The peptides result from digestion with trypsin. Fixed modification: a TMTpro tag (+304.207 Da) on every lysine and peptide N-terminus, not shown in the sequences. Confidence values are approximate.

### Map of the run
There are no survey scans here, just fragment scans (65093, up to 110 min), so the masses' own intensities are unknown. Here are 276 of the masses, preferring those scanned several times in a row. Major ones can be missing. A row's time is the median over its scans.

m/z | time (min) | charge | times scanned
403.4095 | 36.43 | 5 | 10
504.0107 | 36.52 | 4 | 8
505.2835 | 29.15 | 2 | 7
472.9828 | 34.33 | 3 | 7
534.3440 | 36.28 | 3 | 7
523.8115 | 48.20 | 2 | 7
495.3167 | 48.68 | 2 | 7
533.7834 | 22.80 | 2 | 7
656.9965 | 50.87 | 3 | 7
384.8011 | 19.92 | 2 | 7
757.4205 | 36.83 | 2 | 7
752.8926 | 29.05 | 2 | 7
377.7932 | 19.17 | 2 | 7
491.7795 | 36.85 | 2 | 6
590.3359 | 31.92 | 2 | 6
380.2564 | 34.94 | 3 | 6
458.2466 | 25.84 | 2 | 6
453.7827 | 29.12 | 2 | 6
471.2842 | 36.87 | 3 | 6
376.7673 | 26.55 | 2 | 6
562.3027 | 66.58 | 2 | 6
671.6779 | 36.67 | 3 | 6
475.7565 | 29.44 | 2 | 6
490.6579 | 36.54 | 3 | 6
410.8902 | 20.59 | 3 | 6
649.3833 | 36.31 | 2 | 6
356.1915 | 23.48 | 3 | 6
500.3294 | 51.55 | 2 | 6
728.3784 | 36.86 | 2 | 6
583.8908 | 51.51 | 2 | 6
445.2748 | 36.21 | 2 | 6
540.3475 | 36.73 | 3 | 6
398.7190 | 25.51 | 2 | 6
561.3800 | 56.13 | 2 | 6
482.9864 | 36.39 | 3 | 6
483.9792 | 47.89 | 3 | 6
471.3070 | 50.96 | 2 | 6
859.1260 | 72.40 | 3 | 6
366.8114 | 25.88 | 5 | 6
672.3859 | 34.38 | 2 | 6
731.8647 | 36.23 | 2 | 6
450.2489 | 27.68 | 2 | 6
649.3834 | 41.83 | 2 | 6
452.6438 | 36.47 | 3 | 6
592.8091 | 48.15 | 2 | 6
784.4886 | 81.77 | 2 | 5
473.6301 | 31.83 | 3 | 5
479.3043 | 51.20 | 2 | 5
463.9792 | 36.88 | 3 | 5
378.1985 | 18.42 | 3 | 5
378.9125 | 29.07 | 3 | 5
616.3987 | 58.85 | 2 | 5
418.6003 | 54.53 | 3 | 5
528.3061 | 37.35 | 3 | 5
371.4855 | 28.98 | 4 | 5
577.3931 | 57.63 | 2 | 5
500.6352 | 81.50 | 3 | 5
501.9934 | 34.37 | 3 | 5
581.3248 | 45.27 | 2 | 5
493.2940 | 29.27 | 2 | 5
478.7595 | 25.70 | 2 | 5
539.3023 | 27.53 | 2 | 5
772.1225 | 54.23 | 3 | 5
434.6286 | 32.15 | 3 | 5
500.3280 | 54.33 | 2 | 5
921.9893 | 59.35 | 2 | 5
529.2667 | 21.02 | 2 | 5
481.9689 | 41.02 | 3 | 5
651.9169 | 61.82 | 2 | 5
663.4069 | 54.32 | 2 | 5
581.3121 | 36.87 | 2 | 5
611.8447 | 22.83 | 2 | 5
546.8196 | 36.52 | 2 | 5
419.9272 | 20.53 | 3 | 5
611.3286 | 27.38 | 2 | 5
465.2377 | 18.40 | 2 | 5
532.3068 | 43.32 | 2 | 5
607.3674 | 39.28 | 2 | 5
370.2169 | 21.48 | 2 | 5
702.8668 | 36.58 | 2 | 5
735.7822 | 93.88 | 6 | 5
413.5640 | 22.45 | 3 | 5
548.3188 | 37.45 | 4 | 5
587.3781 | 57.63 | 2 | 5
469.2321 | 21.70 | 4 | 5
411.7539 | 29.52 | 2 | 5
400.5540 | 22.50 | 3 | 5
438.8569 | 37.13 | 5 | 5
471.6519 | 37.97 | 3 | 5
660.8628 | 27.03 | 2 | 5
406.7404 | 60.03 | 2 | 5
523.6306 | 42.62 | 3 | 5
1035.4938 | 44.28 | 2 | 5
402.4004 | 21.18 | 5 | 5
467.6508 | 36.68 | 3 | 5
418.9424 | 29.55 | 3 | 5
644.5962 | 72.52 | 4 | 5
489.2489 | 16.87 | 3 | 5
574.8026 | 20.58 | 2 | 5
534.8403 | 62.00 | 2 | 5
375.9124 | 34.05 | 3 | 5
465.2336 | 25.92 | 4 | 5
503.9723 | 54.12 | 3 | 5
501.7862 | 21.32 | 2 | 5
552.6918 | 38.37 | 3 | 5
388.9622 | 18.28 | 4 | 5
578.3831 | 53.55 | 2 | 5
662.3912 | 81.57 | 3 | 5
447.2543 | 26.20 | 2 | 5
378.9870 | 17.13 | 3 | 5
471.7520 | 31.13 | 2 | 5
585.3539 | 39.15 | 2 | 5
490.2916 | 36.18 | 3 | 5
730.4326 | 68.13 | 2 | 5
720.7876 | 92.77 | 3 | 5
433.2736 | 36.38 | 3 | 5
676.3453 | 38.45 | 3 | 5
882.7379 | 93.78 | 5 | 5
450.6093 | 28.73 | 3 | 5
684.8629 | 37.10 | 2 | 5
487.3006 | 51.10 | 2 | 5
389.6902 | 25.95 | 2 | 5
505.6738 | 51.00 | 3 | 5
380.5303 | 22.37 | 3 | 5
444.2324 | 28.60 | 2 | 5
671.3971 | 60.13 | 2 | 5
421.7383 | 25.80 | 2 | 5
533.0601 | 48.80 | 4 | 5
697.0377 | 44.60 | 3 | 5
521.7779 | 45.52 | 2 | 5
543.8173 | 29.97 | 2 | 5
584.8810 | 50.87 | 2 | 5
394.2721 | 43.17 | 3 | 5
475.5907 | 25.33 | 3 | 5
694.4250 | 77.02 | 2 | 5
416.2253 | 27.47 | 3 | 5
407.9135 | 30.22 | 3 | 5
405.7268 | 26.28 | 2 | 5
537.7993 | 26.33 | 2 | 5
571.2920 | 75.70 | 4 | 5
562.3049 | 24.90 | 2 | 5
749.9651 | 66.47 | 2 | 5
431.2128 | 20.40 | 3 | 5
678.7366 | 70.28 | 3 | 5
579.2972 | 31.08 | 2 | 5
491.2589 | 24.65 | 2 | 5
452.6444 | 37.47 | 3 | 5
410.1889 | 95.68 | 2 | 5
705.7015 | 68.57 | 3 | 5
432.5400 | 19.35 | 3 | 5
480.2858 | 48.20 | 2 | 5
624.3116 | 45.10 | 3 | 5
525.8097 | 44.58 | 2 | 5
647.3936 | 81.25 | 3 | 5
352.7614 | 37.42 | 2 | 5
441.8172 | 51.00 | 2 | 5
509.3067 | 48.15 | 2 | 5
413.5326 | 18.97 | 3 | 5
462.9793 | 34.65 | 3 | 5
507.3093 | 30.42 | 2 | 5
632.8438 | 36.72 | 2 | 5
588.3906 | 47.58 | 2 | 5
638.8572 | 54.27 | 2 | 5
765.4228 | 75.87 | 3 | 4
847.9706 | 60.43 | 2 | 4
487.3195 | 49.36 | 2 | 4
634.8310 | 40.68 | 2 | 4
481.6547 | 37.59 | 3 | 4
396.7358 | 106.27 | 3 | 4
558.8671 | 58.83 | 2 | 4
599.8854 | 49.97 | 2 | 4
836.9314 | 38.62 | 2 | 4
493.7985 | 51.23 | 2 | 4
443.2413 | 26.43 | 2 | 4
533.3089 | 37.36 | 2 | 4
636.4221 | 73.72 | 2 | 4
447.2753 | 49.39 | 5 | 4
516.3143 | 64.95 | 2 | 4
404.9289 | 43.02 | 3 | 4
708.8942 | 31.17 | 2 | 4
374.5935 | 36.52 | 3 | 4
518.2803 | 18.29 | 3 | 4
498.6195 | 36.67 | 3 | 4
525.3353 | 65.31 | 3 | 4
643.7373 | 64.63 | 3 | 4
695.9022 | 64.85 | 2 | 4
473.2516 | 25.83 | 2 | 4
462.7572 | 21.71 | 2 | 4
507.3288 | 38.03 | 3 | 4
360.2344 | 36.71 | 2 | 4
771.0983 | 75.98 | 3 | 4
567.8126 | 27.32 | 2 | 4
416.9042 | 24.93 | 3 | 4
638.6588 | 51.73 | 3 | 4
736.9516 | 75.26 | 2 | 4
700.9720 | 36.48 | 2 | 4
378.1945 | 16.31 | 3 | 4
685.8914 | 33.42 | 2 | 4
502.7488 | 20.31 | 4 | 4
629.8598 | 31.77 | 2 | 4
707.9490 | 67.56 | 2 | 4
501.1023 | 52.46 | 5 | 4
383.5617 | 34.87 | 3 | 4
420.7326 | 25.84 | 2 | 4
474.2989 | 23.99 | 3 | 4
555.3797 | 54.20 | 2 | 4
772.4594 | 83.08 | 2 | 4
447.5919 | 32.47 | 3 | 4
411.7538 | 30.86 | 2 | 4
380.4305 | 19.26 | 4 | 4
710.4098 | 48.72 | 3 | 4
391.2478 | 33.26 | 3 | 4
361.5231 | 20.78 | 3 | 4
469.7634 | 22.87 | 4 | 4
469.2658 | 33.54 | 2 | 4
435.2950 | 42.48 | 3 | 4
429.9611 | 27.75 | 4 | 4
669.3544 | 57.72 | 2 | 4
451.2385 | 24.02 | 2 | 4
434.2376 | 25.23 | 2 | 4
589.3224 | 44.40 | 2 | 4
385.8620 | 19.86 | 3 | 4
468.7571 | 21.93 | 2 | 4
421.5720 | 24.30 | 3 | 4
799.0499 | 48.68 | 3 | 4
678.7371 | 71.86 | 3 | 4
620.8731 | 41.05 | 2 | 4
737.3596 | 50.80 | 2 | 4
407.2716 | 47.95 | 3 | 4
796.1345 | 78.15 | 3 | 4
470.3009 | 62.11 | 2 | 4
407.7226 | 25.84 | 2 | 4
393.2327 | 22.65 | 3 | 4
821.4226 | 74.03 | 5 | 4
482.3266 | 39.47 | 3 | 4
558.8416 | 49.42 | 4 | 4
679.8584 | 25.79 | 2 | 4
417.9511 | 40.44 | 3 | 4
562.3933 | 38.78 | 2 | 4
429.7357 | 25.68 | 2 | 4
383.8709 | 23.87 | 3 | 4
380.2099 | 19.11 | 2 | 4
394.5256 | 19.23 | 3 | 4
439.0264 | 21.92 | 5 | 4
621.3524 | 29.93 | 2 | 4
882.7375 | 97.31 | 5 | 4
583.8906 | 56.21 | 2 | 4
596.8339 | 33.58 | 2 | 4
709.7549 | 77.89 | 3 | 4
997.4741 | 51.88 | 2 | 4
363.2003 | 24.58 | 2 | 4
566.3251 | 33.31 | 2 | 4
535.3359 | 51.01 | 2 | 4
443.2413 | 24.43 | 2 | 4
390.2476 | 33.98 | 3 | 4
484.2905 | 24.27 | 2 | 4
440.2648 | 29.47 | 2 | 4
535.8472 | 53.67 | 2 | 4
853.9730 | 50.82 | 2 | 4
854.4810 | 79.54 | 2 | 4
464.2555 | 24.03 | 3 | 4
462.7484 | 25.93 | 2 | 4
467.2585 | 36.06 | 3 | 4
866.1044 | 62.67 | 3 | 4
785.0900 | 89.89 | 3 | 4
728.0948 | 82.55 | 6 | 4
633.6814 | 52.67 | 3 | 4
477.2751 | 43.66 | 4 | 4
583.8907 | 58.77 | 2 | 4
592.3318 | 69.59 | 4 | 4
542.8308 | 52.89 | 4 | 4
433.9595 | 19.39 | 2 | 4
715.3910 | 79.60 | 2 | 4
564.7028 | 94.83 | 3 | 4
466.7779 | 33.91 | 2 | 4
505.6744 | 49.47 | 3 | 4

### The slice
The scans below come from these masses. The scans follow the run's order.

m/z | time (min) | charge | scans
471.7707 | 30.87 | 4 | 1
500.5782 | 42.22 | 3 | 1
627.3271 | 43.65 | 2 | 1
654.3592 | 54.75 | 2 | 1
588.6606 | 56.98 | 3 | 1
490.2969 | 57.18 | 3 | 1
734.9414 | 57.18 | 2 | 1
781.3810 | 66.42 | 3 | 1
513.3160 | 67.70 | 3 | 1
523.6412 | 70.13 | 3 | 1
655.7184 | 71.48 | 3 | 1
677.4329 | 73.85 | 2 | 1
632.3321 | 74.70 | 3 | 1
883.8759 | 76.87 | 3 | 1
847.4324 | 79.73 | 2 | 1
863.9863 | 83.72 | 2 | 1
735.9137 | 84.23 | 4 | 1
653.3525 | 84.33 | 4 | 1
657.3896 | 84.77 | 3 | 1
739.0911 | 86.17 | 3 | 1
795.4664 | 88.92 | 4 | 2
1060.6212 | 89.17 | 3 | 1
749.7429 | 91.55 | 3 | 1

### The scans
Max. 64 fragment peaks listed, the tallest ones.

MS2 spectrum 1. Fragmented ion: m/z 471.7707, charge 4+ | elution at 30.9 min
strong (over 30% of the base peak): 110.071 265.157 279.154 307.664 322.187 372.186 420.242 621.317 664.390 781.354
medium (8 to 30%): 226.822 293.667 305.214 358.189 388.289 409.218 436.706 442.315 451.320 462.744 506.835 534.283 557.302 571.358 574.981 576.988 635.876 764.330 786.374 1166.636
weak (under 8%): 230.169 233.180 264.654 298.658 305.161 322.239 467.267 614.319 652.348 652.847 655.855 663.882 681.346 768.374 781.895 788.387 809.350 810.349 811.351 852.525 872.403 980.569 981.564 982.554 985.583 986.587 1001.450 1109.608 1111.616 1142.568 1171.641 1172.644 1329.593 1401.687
Sequence: DHGEEEKK [firm, 99%]
Ions assigned: 451.320: y1 | 442.315: y2 2+ | 506.835: y3 2+ | 571.358: y4 2+ | 635.876: y5 2+ | 664.390: y6 2+ | 420.242: b1 | 557.302: b2 | 279.154: b2 2+ | 614.319: b3 | 307.664: b3 2+ | 372.186: b4 2+ | 872.403: b5 | 436.706: b5 2+ | 1001.450: b6 | 298.658: b3-H2O 2+ | 467.267: parent-H2O 4+ | 110.071: imm. H | 305.214: whole tag

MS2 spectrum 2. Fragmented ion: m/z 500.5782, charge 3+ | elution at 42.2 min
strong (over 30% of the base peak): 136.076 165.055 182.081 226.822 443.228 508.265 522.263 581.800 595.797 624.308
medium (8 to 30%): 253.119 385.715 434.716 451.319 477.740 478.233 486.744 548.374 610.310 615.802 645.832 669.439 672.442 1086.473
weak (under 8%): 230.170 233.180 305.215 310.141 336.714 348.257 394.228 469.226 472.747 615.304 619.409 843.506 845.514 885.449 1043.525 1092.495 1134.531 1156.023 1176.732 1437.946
Sequence: RHGDDSAFGAY [firm, 99%]
Ions assigned: 182.081: y1 | 253.119: y2 | 310.141: y3 | 385.715: b4 2+ | 885.449: b5 | 443.228: b5 2+ | 486.744: b6 2+ | 1043.525: b7 | 522.263: b7 2+ | 595.797: b8 2+ | 624.308: b9 2+ | 434.716: b5-NH3 2+ | 477.740: b6-H2O 2+ | 478.233: b6-NH3 2+ | 615.304: b9-H2O 2+ | 136.076: imm. Y | 305.215: whole tag | 615.802: b9-H2O 2+ isotope

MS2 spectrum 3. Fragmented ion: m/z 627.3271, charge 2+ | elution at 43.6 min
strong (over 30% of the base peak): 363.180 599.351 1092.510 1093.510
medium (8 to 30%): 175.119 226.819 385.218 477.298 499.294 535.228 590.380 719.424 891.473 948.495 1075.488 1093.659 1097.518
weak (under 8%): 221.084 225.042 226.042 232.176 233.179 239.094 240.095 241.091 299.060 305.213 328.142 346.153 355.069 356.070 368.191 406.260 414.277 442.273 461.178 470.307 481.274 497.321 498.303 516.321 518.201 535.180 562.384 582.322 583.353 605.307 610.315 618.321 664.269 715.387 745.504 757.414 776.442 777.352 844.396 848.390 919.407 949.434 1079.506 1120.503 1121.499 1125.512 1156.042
Sequence: TALEGDGMR [firm, 99%]
Ions assigned: 175.119: y1 | 363.180: y3 | 535.228: y5 | 664.269: y6 | 777.352: y7 | 848.390: y8 | 406.260: b1 | 477.298: b2 | 590.380: b3 | 719.424: b4 | 776.442: b5 | 891.473: b6 | 948.495: b7 | 346.153: y3-NH3 | 461.178: y4-NH3 | 518.201: y5-NH3 | 562.384: a3 | 618.321: parent-H2O 2+ | 305.213: whole tag

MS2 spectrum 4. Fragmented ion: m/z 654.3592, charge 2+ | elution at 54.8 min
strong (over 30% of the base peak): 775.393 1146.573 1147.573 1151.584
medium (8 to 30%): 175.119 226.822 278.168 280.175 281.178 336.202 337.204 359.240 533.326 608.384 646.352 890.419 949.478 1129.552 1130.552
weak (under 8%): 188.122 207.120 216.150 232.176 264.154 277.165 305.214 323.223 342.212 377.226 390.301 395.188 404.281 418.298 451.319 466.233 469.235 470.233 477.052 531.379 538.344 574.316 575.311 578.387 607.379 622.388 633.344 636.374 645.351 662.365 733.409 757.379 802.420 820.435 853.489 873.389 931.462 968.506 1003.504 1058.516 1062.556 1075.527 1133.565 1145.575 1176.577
Sequence: LDEASELAR [firm, 99%]
Ions assigned: 175.119: y1 | 359.240: y3 | 575.311: y5 | 646.352: y6 | 775.393: y7 | 890.419: y8 | 418.298: b1 | 533.326: b2 | 662.365: b3 | 733.409: b4 | 820.435: b5 | 949.478: b6 | 1062.556: b7 | 342.212: y3-NH3 | 757.379: y7-H2O | 873.389: y8-NH3 | 802.420: b5-H2O | 931.462: b6-H2O | 390.301: a1 | 645.351: parent-H2O 2+ | 305.214: whole tag

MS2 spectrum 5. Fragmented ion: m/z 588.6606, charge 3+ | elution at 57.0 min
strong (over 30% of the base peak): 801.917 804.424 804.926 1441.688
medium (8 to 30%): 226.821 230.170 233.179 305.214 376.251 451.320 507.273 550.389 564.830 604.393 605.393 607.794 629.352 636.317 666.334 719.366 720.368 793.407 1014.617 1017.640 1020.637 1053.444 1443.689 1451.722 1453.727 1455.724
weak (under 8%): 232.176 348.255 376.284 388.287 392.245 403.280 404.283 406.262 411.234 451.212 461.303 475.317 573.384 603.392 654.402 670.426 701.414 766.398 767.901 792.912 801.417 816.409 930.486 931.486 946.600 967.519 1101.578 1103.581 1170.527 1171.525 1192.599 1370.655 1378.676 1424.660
Sequence: unknown

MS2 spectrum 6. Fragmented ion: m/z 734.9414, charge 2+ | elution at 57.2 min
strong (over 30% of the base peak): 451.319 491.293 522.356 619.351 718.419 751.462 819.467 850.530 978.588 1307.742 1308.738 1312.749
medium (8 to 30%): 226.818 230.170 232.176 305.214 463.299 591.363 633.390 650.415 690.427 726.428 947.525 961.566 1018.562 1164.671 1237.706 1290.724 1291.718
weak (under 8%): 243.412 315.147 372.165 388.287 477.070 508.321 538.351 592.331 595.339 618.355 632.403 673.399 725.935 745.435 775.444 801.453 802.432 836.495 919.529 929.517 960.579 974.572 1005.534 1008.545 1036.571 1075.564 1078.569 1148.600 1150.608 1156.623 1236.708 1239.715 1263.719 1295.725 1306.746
Sequence: WQVTQAK [firm, 99%]
Ions assigned: 451.319: y1 | 522.356: y2 | 650.415: y3 | 751.462: y4 | 850.530: y5 | 978.588: y6 | 491.293: b1 | 619.351: b2 | 718.419: b3 | 819.467: b4 | 947.525: b5 | 1018.562: b6 | 632.403: y3-H2O | 633.390: y3-NH3 | 960.579: y6-H2O | 961.566: y6-NH3 | 801.453: b4-H2O | 929.517: b5-H2O | 463.299: a1 | 690.427: a3 | 919.529: a5 | 725.935: parent-H2O 2+ | 726.428: parent-NH3 2+ | 305.214: whole tag

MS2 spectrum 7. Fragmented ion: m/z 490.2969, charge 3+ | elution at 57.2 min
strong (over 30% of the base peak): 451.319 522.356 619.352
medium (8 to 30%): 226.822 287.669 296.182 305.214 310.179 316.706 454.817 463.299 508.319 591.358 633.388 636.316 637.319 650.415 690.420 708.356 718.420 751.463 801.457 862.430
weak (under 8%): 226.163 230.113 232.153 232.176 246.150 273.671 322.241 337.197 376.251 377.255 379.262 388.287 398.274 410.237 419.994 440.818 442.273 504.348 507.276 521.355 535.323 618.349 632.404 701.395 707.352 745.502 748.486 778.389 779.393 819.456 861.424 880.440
Same neutral mass as scan 6, at another charge and at about the same time. Recurring here: that scan's b2, b3, y1, y2, y3 and y4.
Sequence: WQVTQAK [firm, 99%]
Ions assigned: 451.319: y1 | 226.163: y1 2+ | 522.356: y2 | 650.415: y3 | 751.463: y4 | 619.352: b2 | 718.420: b3 | 504.348: y2-H2O | 632.404: y3-H2O | 633.388: y3-NH3 | 701.395: b3-NH3 | 801.457: b4-H2O | 463.299: a1 | 591.358: a2 | 690.420: a3 | 230.113: internal-TQ | 305.214: whole tag

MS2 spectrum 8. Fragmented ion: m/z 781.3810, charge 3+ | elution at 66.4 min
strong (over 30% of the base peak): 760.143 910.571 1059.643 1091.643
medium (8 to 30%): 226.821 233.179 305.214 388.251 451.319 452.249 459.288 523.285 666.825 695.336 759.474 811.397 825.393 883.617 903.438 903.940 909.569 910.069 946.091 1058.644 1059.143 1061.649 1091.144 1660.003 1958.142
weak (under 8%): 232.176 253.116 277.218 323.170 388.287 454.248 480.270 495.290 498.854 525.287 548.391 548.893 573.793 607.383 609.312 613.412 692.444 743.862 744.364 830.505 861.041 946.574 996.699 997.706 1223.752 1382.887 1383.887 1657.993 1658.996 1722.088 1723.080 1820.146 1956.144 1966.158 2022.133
Sequence: DGNRDNAVADGPYVGVNASF [good, 90%]
Ions assigned: 253.116: y2 | 573.793: b8 2+ | 609.312: b9 2+ | 666.825: b10 2+ | 695.336: b11 2+ | 743.862: b12 2+ | 825.393: b13 2+ | 903.438: b15 2+ | 305.214: whole tag | 744.364: b12 2+ isotope | 903.940: b15 2+ isotope

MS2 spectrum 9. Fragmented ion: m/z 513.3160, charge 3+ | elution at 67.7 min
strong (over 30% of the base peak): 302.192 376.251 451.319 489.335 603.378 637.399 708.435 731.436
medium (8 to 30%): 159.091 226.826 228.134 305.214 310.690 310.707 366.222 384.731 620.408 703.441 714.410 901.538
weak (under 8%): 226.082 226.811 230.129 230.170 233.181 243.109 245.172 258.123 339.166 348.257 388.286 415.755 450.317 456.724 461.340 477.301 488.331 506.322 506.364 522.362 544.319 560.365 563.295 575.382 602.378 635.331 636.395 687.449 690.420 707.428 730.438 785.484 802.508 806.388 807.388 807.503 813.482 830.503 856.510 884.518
Sequence: ALNQVAWK [firm, 99%]
Ions assigned: 451.319: y1 | 637.399: y2 | 708.435: y3 | 807.503: y4 | 376.251: b1 | 489.335: b2 | 603.378: b3 | 731.436: b4 | 830.503: b5 | 901.538: b6 | 310.690: y2-NH3 2+ | 690.420: y3-H2O | 714.410: b4-NH3 | 813.482: b5-NH3 | 884.518: b6-NH3 | 348.257: a1 | 461.340: a2 | 575.382: a3 | 703.441: a4 | 802.508: a5 | 228.134: internal-LN | 230.129: internal-AW-CO | 243.109: internal-NQ | 258.123: internal-AW | 159.091: imm. W | 305.214: whole tag

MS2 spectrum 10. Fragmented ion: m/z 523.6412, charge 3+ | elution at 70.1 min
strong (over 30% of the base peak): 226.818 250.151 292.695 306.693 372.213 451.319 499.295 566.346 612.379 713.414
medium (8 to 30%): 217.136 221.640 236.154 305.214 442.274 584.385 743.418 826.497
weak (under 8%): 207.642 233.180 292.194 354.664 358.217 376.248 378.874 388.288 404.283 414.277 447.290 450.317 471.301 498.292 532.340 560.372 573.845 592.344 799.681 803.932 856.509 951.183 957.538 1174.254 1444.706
Sequence: HGIMLFDK [firm, 99%]
Ions assigned: 451.319: y1 | 566.346: y2 | 713.414: y3 | 826.497: y4 | 957.538: y5 | 442.274: b1 | 221.640: b1 2+ | 499.295: b2 | 250.151: b2 2+ | 612.379: b3 | 306.693: b3 2+ | 743.418: b4 | 372.213: b4 2+ | 856.509: b5 | 414.277: a1 | 471.301: a2 | 584.385: a3 | 358.217: internal-IML | 305.214: whole tag

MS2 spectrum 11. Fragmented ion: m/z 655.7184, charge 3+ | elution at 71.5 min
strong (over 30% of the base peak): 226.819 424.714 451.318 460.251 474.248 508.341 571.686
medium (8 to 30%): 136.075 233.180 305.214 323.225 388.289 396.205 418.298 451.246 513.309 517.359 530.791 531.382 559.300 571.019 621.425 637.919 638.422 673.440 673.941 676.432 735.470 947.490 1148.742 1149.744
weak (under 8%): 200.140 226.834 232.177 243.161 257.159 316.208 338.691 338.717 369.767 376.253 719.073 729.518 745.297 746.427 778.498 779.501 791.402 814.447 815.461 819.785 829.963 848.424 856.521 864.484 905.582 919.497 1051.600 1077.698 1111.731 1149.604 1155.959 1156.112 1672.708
Sequence: AHYDGVLGINIGK [firm, 99%]
Ions assigned: 451.318: y1 | 508.341: y2 | 621.425: y3 | 735.470: y4 | 905.582: y6 | 376.253: b1 | 513.309: b2 | 257.159: b2 2+ | 338.691: b3 2+ | 791.402: b4 | 396.205: b4 2+ | 848.424: b5 | 424.714: b5 2+ | 947.490: b6 | 474.248: b6 2+ | 530.791: b7 2+ | 559.300: b8 2+ | 919.497: a6 | 136.075: imm. Y | 305.214: whole tag

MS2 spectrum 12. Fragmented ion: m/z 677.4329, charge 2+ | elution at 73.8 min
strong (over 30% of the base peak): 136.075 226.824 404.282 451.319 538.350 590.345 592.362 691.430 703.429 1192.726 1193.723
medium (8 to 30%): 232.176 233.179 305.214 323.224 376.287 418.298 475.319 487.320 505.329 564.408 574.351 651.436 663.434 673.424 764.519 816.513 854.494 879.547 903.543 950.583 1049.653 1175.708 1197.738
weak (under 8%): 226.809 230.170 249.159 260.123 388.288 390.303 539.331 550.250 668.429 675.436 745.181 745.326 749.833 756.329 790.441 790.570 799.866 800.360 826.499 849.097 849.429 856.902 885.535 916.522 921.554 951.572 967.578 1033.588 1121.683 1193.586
Sequence: VADLLSK [firm, 99%]
Ions assigned: 451.319: y1 | 538.350: y2 | 651.436: y3 | 764.519: y4 | 879.547: y5 | 950.583: y6 | 404.282: b1 | 475.319: b2 | 590.345: b3 | 703.429: b4 | 816.513: b5 | 903.543: b6 | 885.535: b6-H2O | 376.287: a1 | 675.436: a4 | 668.429: parent-H2O 2+ | 305.214: whole tag

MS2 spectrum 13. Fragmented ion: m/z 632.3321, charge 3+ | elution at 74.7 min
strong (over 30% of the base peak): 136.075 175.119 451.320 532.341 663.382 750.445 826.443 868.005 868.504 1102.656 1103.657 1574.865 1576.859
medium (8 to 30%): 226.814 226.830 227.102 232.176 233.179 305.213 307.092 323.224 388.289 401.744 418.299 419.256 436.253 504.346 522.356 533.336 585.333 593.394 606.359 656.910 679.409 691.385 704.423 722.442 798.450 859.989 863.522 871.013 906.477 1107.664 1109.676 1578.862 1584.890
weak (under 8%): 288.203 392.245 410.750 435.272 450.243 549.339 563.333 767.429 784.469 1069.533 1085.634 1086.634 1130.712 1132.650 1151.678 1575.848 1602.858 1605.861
Sequence: MLGGYYSQQQFLR [firm, 99%]
Ions assigned: 175.119: y1 | 288.203: y2 | 435.272: y3 | 563.333: y4 | 691.385: y5 | 906.477: y7 | 1069.533: y8 | 436.253: b1 | 549.339: b2 | 606.359: b3 | 663.382: b4 | 826.443: b5 | 798.450: a5 | 136.075: imm. Y | 305.213: whole tag

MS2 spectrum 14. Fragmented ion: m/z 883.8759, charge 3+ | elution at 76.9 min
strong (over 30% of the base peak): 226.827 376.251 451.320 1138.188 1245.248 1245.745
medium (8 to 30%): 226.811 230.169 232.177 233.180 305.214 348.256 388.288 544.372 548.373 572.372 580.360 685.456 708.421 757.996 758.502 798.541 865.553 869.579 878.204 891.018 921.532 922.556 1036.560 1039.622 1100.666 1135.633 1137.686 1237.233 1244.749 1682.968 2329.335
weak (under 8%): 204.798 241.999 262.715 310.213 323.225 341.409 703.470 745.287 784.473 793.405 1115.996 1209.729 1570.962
Sequence: APVILAVNKVDNVQEK [firm, 99%]
Ions assigned: 451.320: y1 | 580.360: y2 | 708.421: y3 | 921.532: y5 | 1036.560: y6 | 1135.633: y7 | 784.473: y8 2+ | 891.018: y10 2+ | 1039.622: y13 2+ | 1137.686: y15 2+ | 376.251: b1 | 572.372: b3 | 685.456: b4 | 798.541: b5 | 869.579: b6 | 757.996: b9 2+ | 348.256: a1 | 544.372: a3 | 878.204: parent-NH3 3+ | 310.213: internal-PVI | 305.214: whole tag | 758.502: b9 2+ isotope | 1138.188: y15 2+ isotope

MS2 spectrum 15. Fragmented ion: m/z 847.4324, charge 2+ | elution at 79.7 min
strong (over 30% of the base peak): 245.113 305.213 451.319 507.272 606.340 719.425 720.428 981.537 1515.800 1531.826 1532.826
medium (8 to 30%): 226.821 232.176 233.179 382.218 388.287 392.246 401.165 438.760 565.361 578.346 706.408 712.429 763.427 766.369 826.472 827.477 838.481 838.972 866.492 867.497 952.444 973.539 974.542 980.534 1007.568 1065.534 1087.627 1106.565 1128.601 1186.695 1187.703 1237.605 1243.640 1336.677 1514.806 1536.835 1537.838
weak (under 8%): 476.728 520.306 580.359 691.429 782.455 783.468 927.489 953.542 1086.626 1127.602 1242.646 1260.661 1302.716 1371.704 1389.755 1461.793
Sequence: SGASVGIDDMVIPE [firm, 99%]
Ions assigned: 245.113: y2 | 392.246: b1 | 520.306: b3 | 706.408: b5 | 763.427: b6 | 1106.565: b9 | 1237.605: b10 | 1336.677: b11 | 305.213: whole tag

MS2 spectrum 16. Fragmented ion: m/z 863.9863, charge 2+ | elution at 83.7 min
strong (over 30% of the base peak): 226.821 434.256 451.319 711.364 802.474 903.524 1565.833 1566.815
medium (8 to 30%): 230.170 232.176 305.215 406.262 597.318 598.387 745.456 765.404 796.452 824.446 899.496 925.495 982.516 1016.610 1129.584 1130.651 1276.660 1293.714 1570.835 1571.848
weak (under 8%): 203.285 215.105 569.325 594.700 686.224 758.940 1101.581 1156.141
Sequence: EYNLTGFFK [firm, 99%]
Ions assigned: 451.319: y1 | 598.387: y2 | 745.456: y3 | 802.474: y4 | 903.524: y5 | 1016.610: y6 | 1130.651: y7 | 1293.714: y8 | 434.256: b1 | 597.318: b2 | 711.364: b3 | 824.446: b4 | 925.495: b5 | 982.516: b6 | 1129.584: b7 | 1276.660: b8 | 406.262: a1 | 569.325: a2 | 796.452: a4 | 305.215: whole tag

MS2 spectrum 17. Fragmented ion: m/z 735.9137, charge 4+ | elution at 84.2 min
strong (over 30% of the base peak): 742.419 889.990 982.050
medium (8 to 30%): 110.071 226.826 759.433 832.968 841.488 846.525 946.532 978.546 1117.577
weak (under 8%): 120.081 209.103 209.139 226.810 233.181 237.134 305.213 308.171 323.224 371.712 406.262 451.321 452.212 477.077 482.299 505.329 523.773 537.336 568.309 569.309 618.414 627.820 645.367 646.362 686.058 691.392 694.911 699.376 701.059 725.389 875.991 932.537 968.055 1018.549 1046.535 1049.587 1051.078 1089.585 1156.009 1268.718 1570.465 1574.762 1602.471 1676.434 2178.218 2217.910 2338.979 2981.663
Sequence: TVILDARPAFEFNLAHVPGSINVR [firm, 99%]
Ions assigned: 645.367: y6 | 742.419: y7 | 371.712: y7 2+ | 841.488: y8 | 978.546: y9 | 1049.587: y10 | 406.262: b1 | 505.329: b2 | 618.414: b3 | 846.525: b5 | 537.336: b7 2+ | 694.911: b10 2+ | 759.433: b11 2+ | 832.968: b12 2+ | 889.990: b13 2+ | 946.532: b14 2+ | 982.050: b15 2+ | 725.389: y7-NH3 | 209.103: internal-AH | 209.139: internal-HV-CO | 237.134: internal-HV | 308.171: internal-AHV | 568.309: internal-PGSINV | 110.071: imm. H | 120.081: imm. F | 305.213: whole tag

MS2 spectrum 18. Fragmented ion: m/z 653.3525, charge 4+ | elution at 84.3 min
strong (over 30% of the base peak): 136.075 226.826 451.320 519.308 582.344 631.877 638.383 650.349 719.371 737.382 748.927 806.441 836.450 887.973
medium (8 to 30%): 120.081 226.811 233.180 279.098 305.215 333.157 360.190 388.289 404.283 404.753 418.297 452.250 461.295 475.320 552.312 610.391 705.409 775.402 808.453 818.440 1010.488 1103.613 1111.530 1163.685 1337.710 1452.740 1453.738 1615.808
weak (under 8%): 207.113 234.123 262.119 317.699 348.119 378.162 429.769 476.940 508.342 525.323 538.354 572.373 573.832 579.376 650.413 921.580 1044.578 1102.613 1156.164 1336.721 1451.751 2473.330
Sequence: VDMSVYDSFVNQISNRK [firm, 99%]
Ions assigned: 451.320: y1 | 404.753: y4 2+ | 921.580: y5 | 461.295: y5 2+ | 525.323: y6 2+ | 1163.685: y7 | 582.344: y7 2+ | 631.877: y8 2+ | 705.409: y9 2+ | 748.927: y10 2+ | 806.441: y11 2+ | 887.973: y12 2+ | 404.283: b1 | 519.308: b2 | 650.349: b3 | 737.382: b4 | 836.450: b5 | 573.832: y7-NH3 2+ | 719.371: b4-H2O | 818.440: b5-H2O | 808.453: a5 | 279.098: internal-YD | 120.081: imm. F | 136.075: imm. Y | 305.215: whole tag

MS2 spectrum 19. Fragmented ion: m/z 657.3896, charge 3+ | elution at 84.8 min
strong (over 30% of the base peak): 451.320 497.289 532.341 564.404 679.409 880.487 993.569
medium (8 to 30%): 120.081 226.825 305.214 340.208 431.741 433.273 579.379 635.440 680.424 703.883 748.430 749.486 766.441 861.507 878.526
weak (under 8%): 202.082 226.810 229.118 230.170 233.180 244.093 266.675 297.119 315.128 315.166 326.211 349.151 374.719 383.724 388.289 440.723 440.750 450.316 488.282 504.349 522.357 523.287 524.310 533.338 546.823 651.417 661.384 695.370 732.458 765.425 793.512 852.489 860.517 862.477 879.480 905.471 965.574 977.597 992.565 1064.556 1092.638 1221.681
Sequence: QVFSNLVENAIK [firm, 99%]
Ions assigned: 451.320: y1 | 564.404: y2 | 635.440: y3 | 749.486: y4 | 878.526: y5 | 977.597: y6 | 433.273: b1 | 532.341: b2 | 679.409: b3 | 766.441: b4 | 880.487: b5 | 993.569: b6 | 1092.638: b7 | 1221.681: b8 | 732.458: y4-NH3 | 860.517: y5-H2O | 861.507: y5-NH3 | 748.430: b4-H2O | 862.477: b5-H2O | 504.349: a2 | 651.417: a3 | 852.489: a5 | 965.574: a6 | 202.082: internal-SN | 229.118: internal-VE | 244.093: internal-EN | 297.119: internal-ENA-H2O | 315.128: internal-ENA | 315.166: internal-SNL | 349.151: internal-FSN | 120.081: imm. F | 305.214: whole tag

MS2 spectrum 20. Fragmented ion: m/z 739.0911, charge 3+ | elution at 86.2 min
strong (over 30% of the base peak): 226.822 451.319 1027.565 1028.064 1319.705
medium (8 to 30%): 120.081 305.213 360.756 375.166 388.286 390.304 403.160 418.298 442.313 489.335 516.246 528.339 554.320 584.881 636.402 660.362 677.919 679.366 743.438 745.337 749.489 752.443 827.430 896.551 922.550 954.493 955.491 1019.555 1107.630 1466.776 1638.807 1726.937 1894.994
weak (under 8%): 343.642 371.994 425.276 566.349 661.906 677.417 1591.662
Sequence: LAFLFPDEEERLK [firm, 99%]
Ions assigned: 451.319: y1 | 360.756: y3 2+ | 425.276: y4 2+ | 1107.630: y6 | 554.320: y6 2+ | 1319.705: y8 | 660.362: y8 2+ | 1466.776: y9 | 1726.937: y11 | 418.298: b1 | 489.335: b2 | 636.402: b3 | 749.489: b4 | 896.551: b5 | 390.304: a1 | 120.081: imm. F | 305.213: whole tag

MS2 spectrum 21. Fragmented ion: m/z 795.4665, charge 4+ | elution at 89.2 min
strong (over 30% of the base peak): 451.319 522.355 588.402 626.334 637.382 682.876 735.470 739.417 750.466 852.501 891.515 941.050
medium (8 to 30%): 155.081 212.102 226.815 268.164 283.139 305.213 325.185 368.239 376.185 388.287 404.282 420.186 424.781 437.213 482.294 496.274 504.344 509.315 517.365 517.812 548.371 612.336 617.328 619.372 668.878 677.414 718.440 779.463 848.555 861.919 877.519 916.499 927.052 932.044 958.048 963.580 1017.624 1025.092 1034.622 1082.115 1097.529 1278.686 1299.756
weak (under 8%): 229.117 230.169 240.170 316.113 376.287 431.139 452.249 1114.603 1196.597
Sequence: VLAFLDAEDAKVPANPGILNAK [good, 90%]
Ions assigned: 451.319: y1 | 522.355: y2 | 404.282: b1 | 517.365: b2 | 588.402: b3 | 735.470: b4 | 848.555: b5 | 963.580: b6 | 1034.622: b7 | 1278.686: b9 | 891.515: b11 2+ | 941.050: b12 2+ | 1025.092: b14 2+ | 1082.115: b15 2+ | 504.344: y2-H2O | 619.372: y3-NH3 | 932.044: b12-H2O 2+ | 376.287: a1 | 155.081: internal-PG | 212.102: internal-NP | 229.117: internal-LD | 268.164: internal-VPA | 283.139: internal-PAN | 316.113: internal-DAE | 376.185: internal-FLD | 431.139: internal-DAED | 437.213: internal-PANPG | 718.440: internal-DAKV | 305.213: whole tag

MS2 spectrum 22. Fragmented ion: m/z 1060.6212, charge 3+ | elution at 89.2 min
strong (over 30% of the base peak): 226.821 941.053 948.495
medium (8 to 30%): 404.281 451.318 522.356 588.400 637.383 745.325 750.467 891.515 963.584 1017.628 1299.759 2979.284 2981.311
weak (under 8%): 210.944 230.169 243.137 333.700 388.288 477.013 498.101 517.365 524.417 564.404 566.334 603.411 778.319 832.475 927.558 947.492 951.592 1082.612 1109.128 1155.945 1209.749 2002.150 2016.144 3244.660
Compared with scan 21, this peptide measures about 1.00 Da heavier. The peaks in common include that scan's b1, b2, b3, b6, b11 2+, b12 2+, y1 and y2.
Sequence: VLAFLDAEDAKVPANPGILN(+0.98)AK [firm, 99%]
Ions assigned: 451.318: y1 | 522.356: y2 | 637.383: y3 | 750.467: y4 | 1017.628: y7 | 566.334: y8 2+ | 1299.759: y10 | 951.592: y13 2+ | 1109.128: y16 2+ | 404.281: b1 | 517.365: b2 | 588.400: b3 | 963.584: b6 | 891.515: b11 2+ | 941.053: b12 2+ | 603.411: internal-AKV

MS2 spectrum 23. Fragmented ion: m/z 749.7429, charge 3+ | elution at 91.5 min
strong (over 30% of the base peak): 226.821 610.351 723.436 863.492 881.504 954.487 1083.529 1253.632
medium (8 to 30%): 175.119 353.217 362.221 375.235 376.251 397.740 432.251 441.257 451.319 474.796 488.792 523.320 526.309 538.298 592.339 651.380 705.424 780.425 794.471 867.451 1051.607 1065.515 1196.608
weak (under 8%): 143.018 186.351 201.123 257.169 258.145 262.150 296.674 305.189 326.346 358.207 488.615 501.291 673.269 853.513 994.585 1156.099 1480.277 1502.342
Sequence: AFSLASLGLESSELYLSR [firm, 99%]
Ions assigned: 175.119: y1 | 262.150: y2 | 375.235: y3 | 538.298: y4 | 651.380: y5 | 780.425: y6 | 867.451: y7 | 954.487: y8 | 1083.529: y9 | 1196.608: y10 | 1253.632: y11 | 376.251: b1 | 523.320: b2 | 610.351: b3 | 723.436: b4 | 794.471: b5 | 881.504: b6 | 994.585: b7 | 1051.607: b8 | 358.207: y3-NH3 | 1065.515: y9-H2O | 592.339: b3-H2O | 705.424: b4-H2O | 863.492: b6-H2O | 853.513: a6 | 201.123: internal-SL | 258.145: internal-SLG

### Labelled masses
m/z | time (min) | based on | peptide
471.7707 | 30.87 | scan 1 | DHGEEEKK
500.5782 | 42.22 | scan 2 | RHGDDSAFGAY
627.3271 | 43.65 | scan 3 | TALEGDGMR
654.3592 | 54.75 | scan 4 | LDEASELAR
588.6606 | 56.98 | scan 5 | not assigned
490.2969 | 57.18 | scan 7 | WQVTQAK
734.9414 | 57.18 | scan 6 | WQVTQAK
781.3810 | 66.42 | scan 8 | DGNRDNAVADGPYVGVNASF
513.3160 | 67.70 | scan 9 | ALNQVAWK
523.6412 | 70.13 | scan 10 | HGIMLFDK
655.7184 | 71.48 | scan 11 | AHYDGVLGINIGK
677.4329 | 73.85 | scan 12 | VADLLSK
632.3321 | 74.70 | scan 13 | MLGGYYSQQQFLR
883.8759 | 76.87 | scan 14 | APVILAVNKVDNVQEK
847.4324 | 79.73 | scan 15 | SGASVGIDDMVIPE
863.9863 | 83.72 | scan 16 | EYNLTGFFK
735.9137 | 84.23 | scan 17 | TVILDARPAFEFNLAHVPGSINVR
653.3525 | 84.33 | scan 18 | VDMSVYDSFVNQISNRK
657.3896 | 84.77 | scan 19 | QVFSNLVENAIK
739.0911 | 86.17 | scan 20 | LAFLFPDEEERLK
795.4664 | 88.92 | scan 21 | VLAFLDAEDAKVPANPGILNAK
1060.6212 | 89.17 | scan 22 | VLAFLDAEDAKVPANPGILN(+0.98)AK
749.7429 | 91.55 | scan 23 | AFSLASLGLESSELYLSR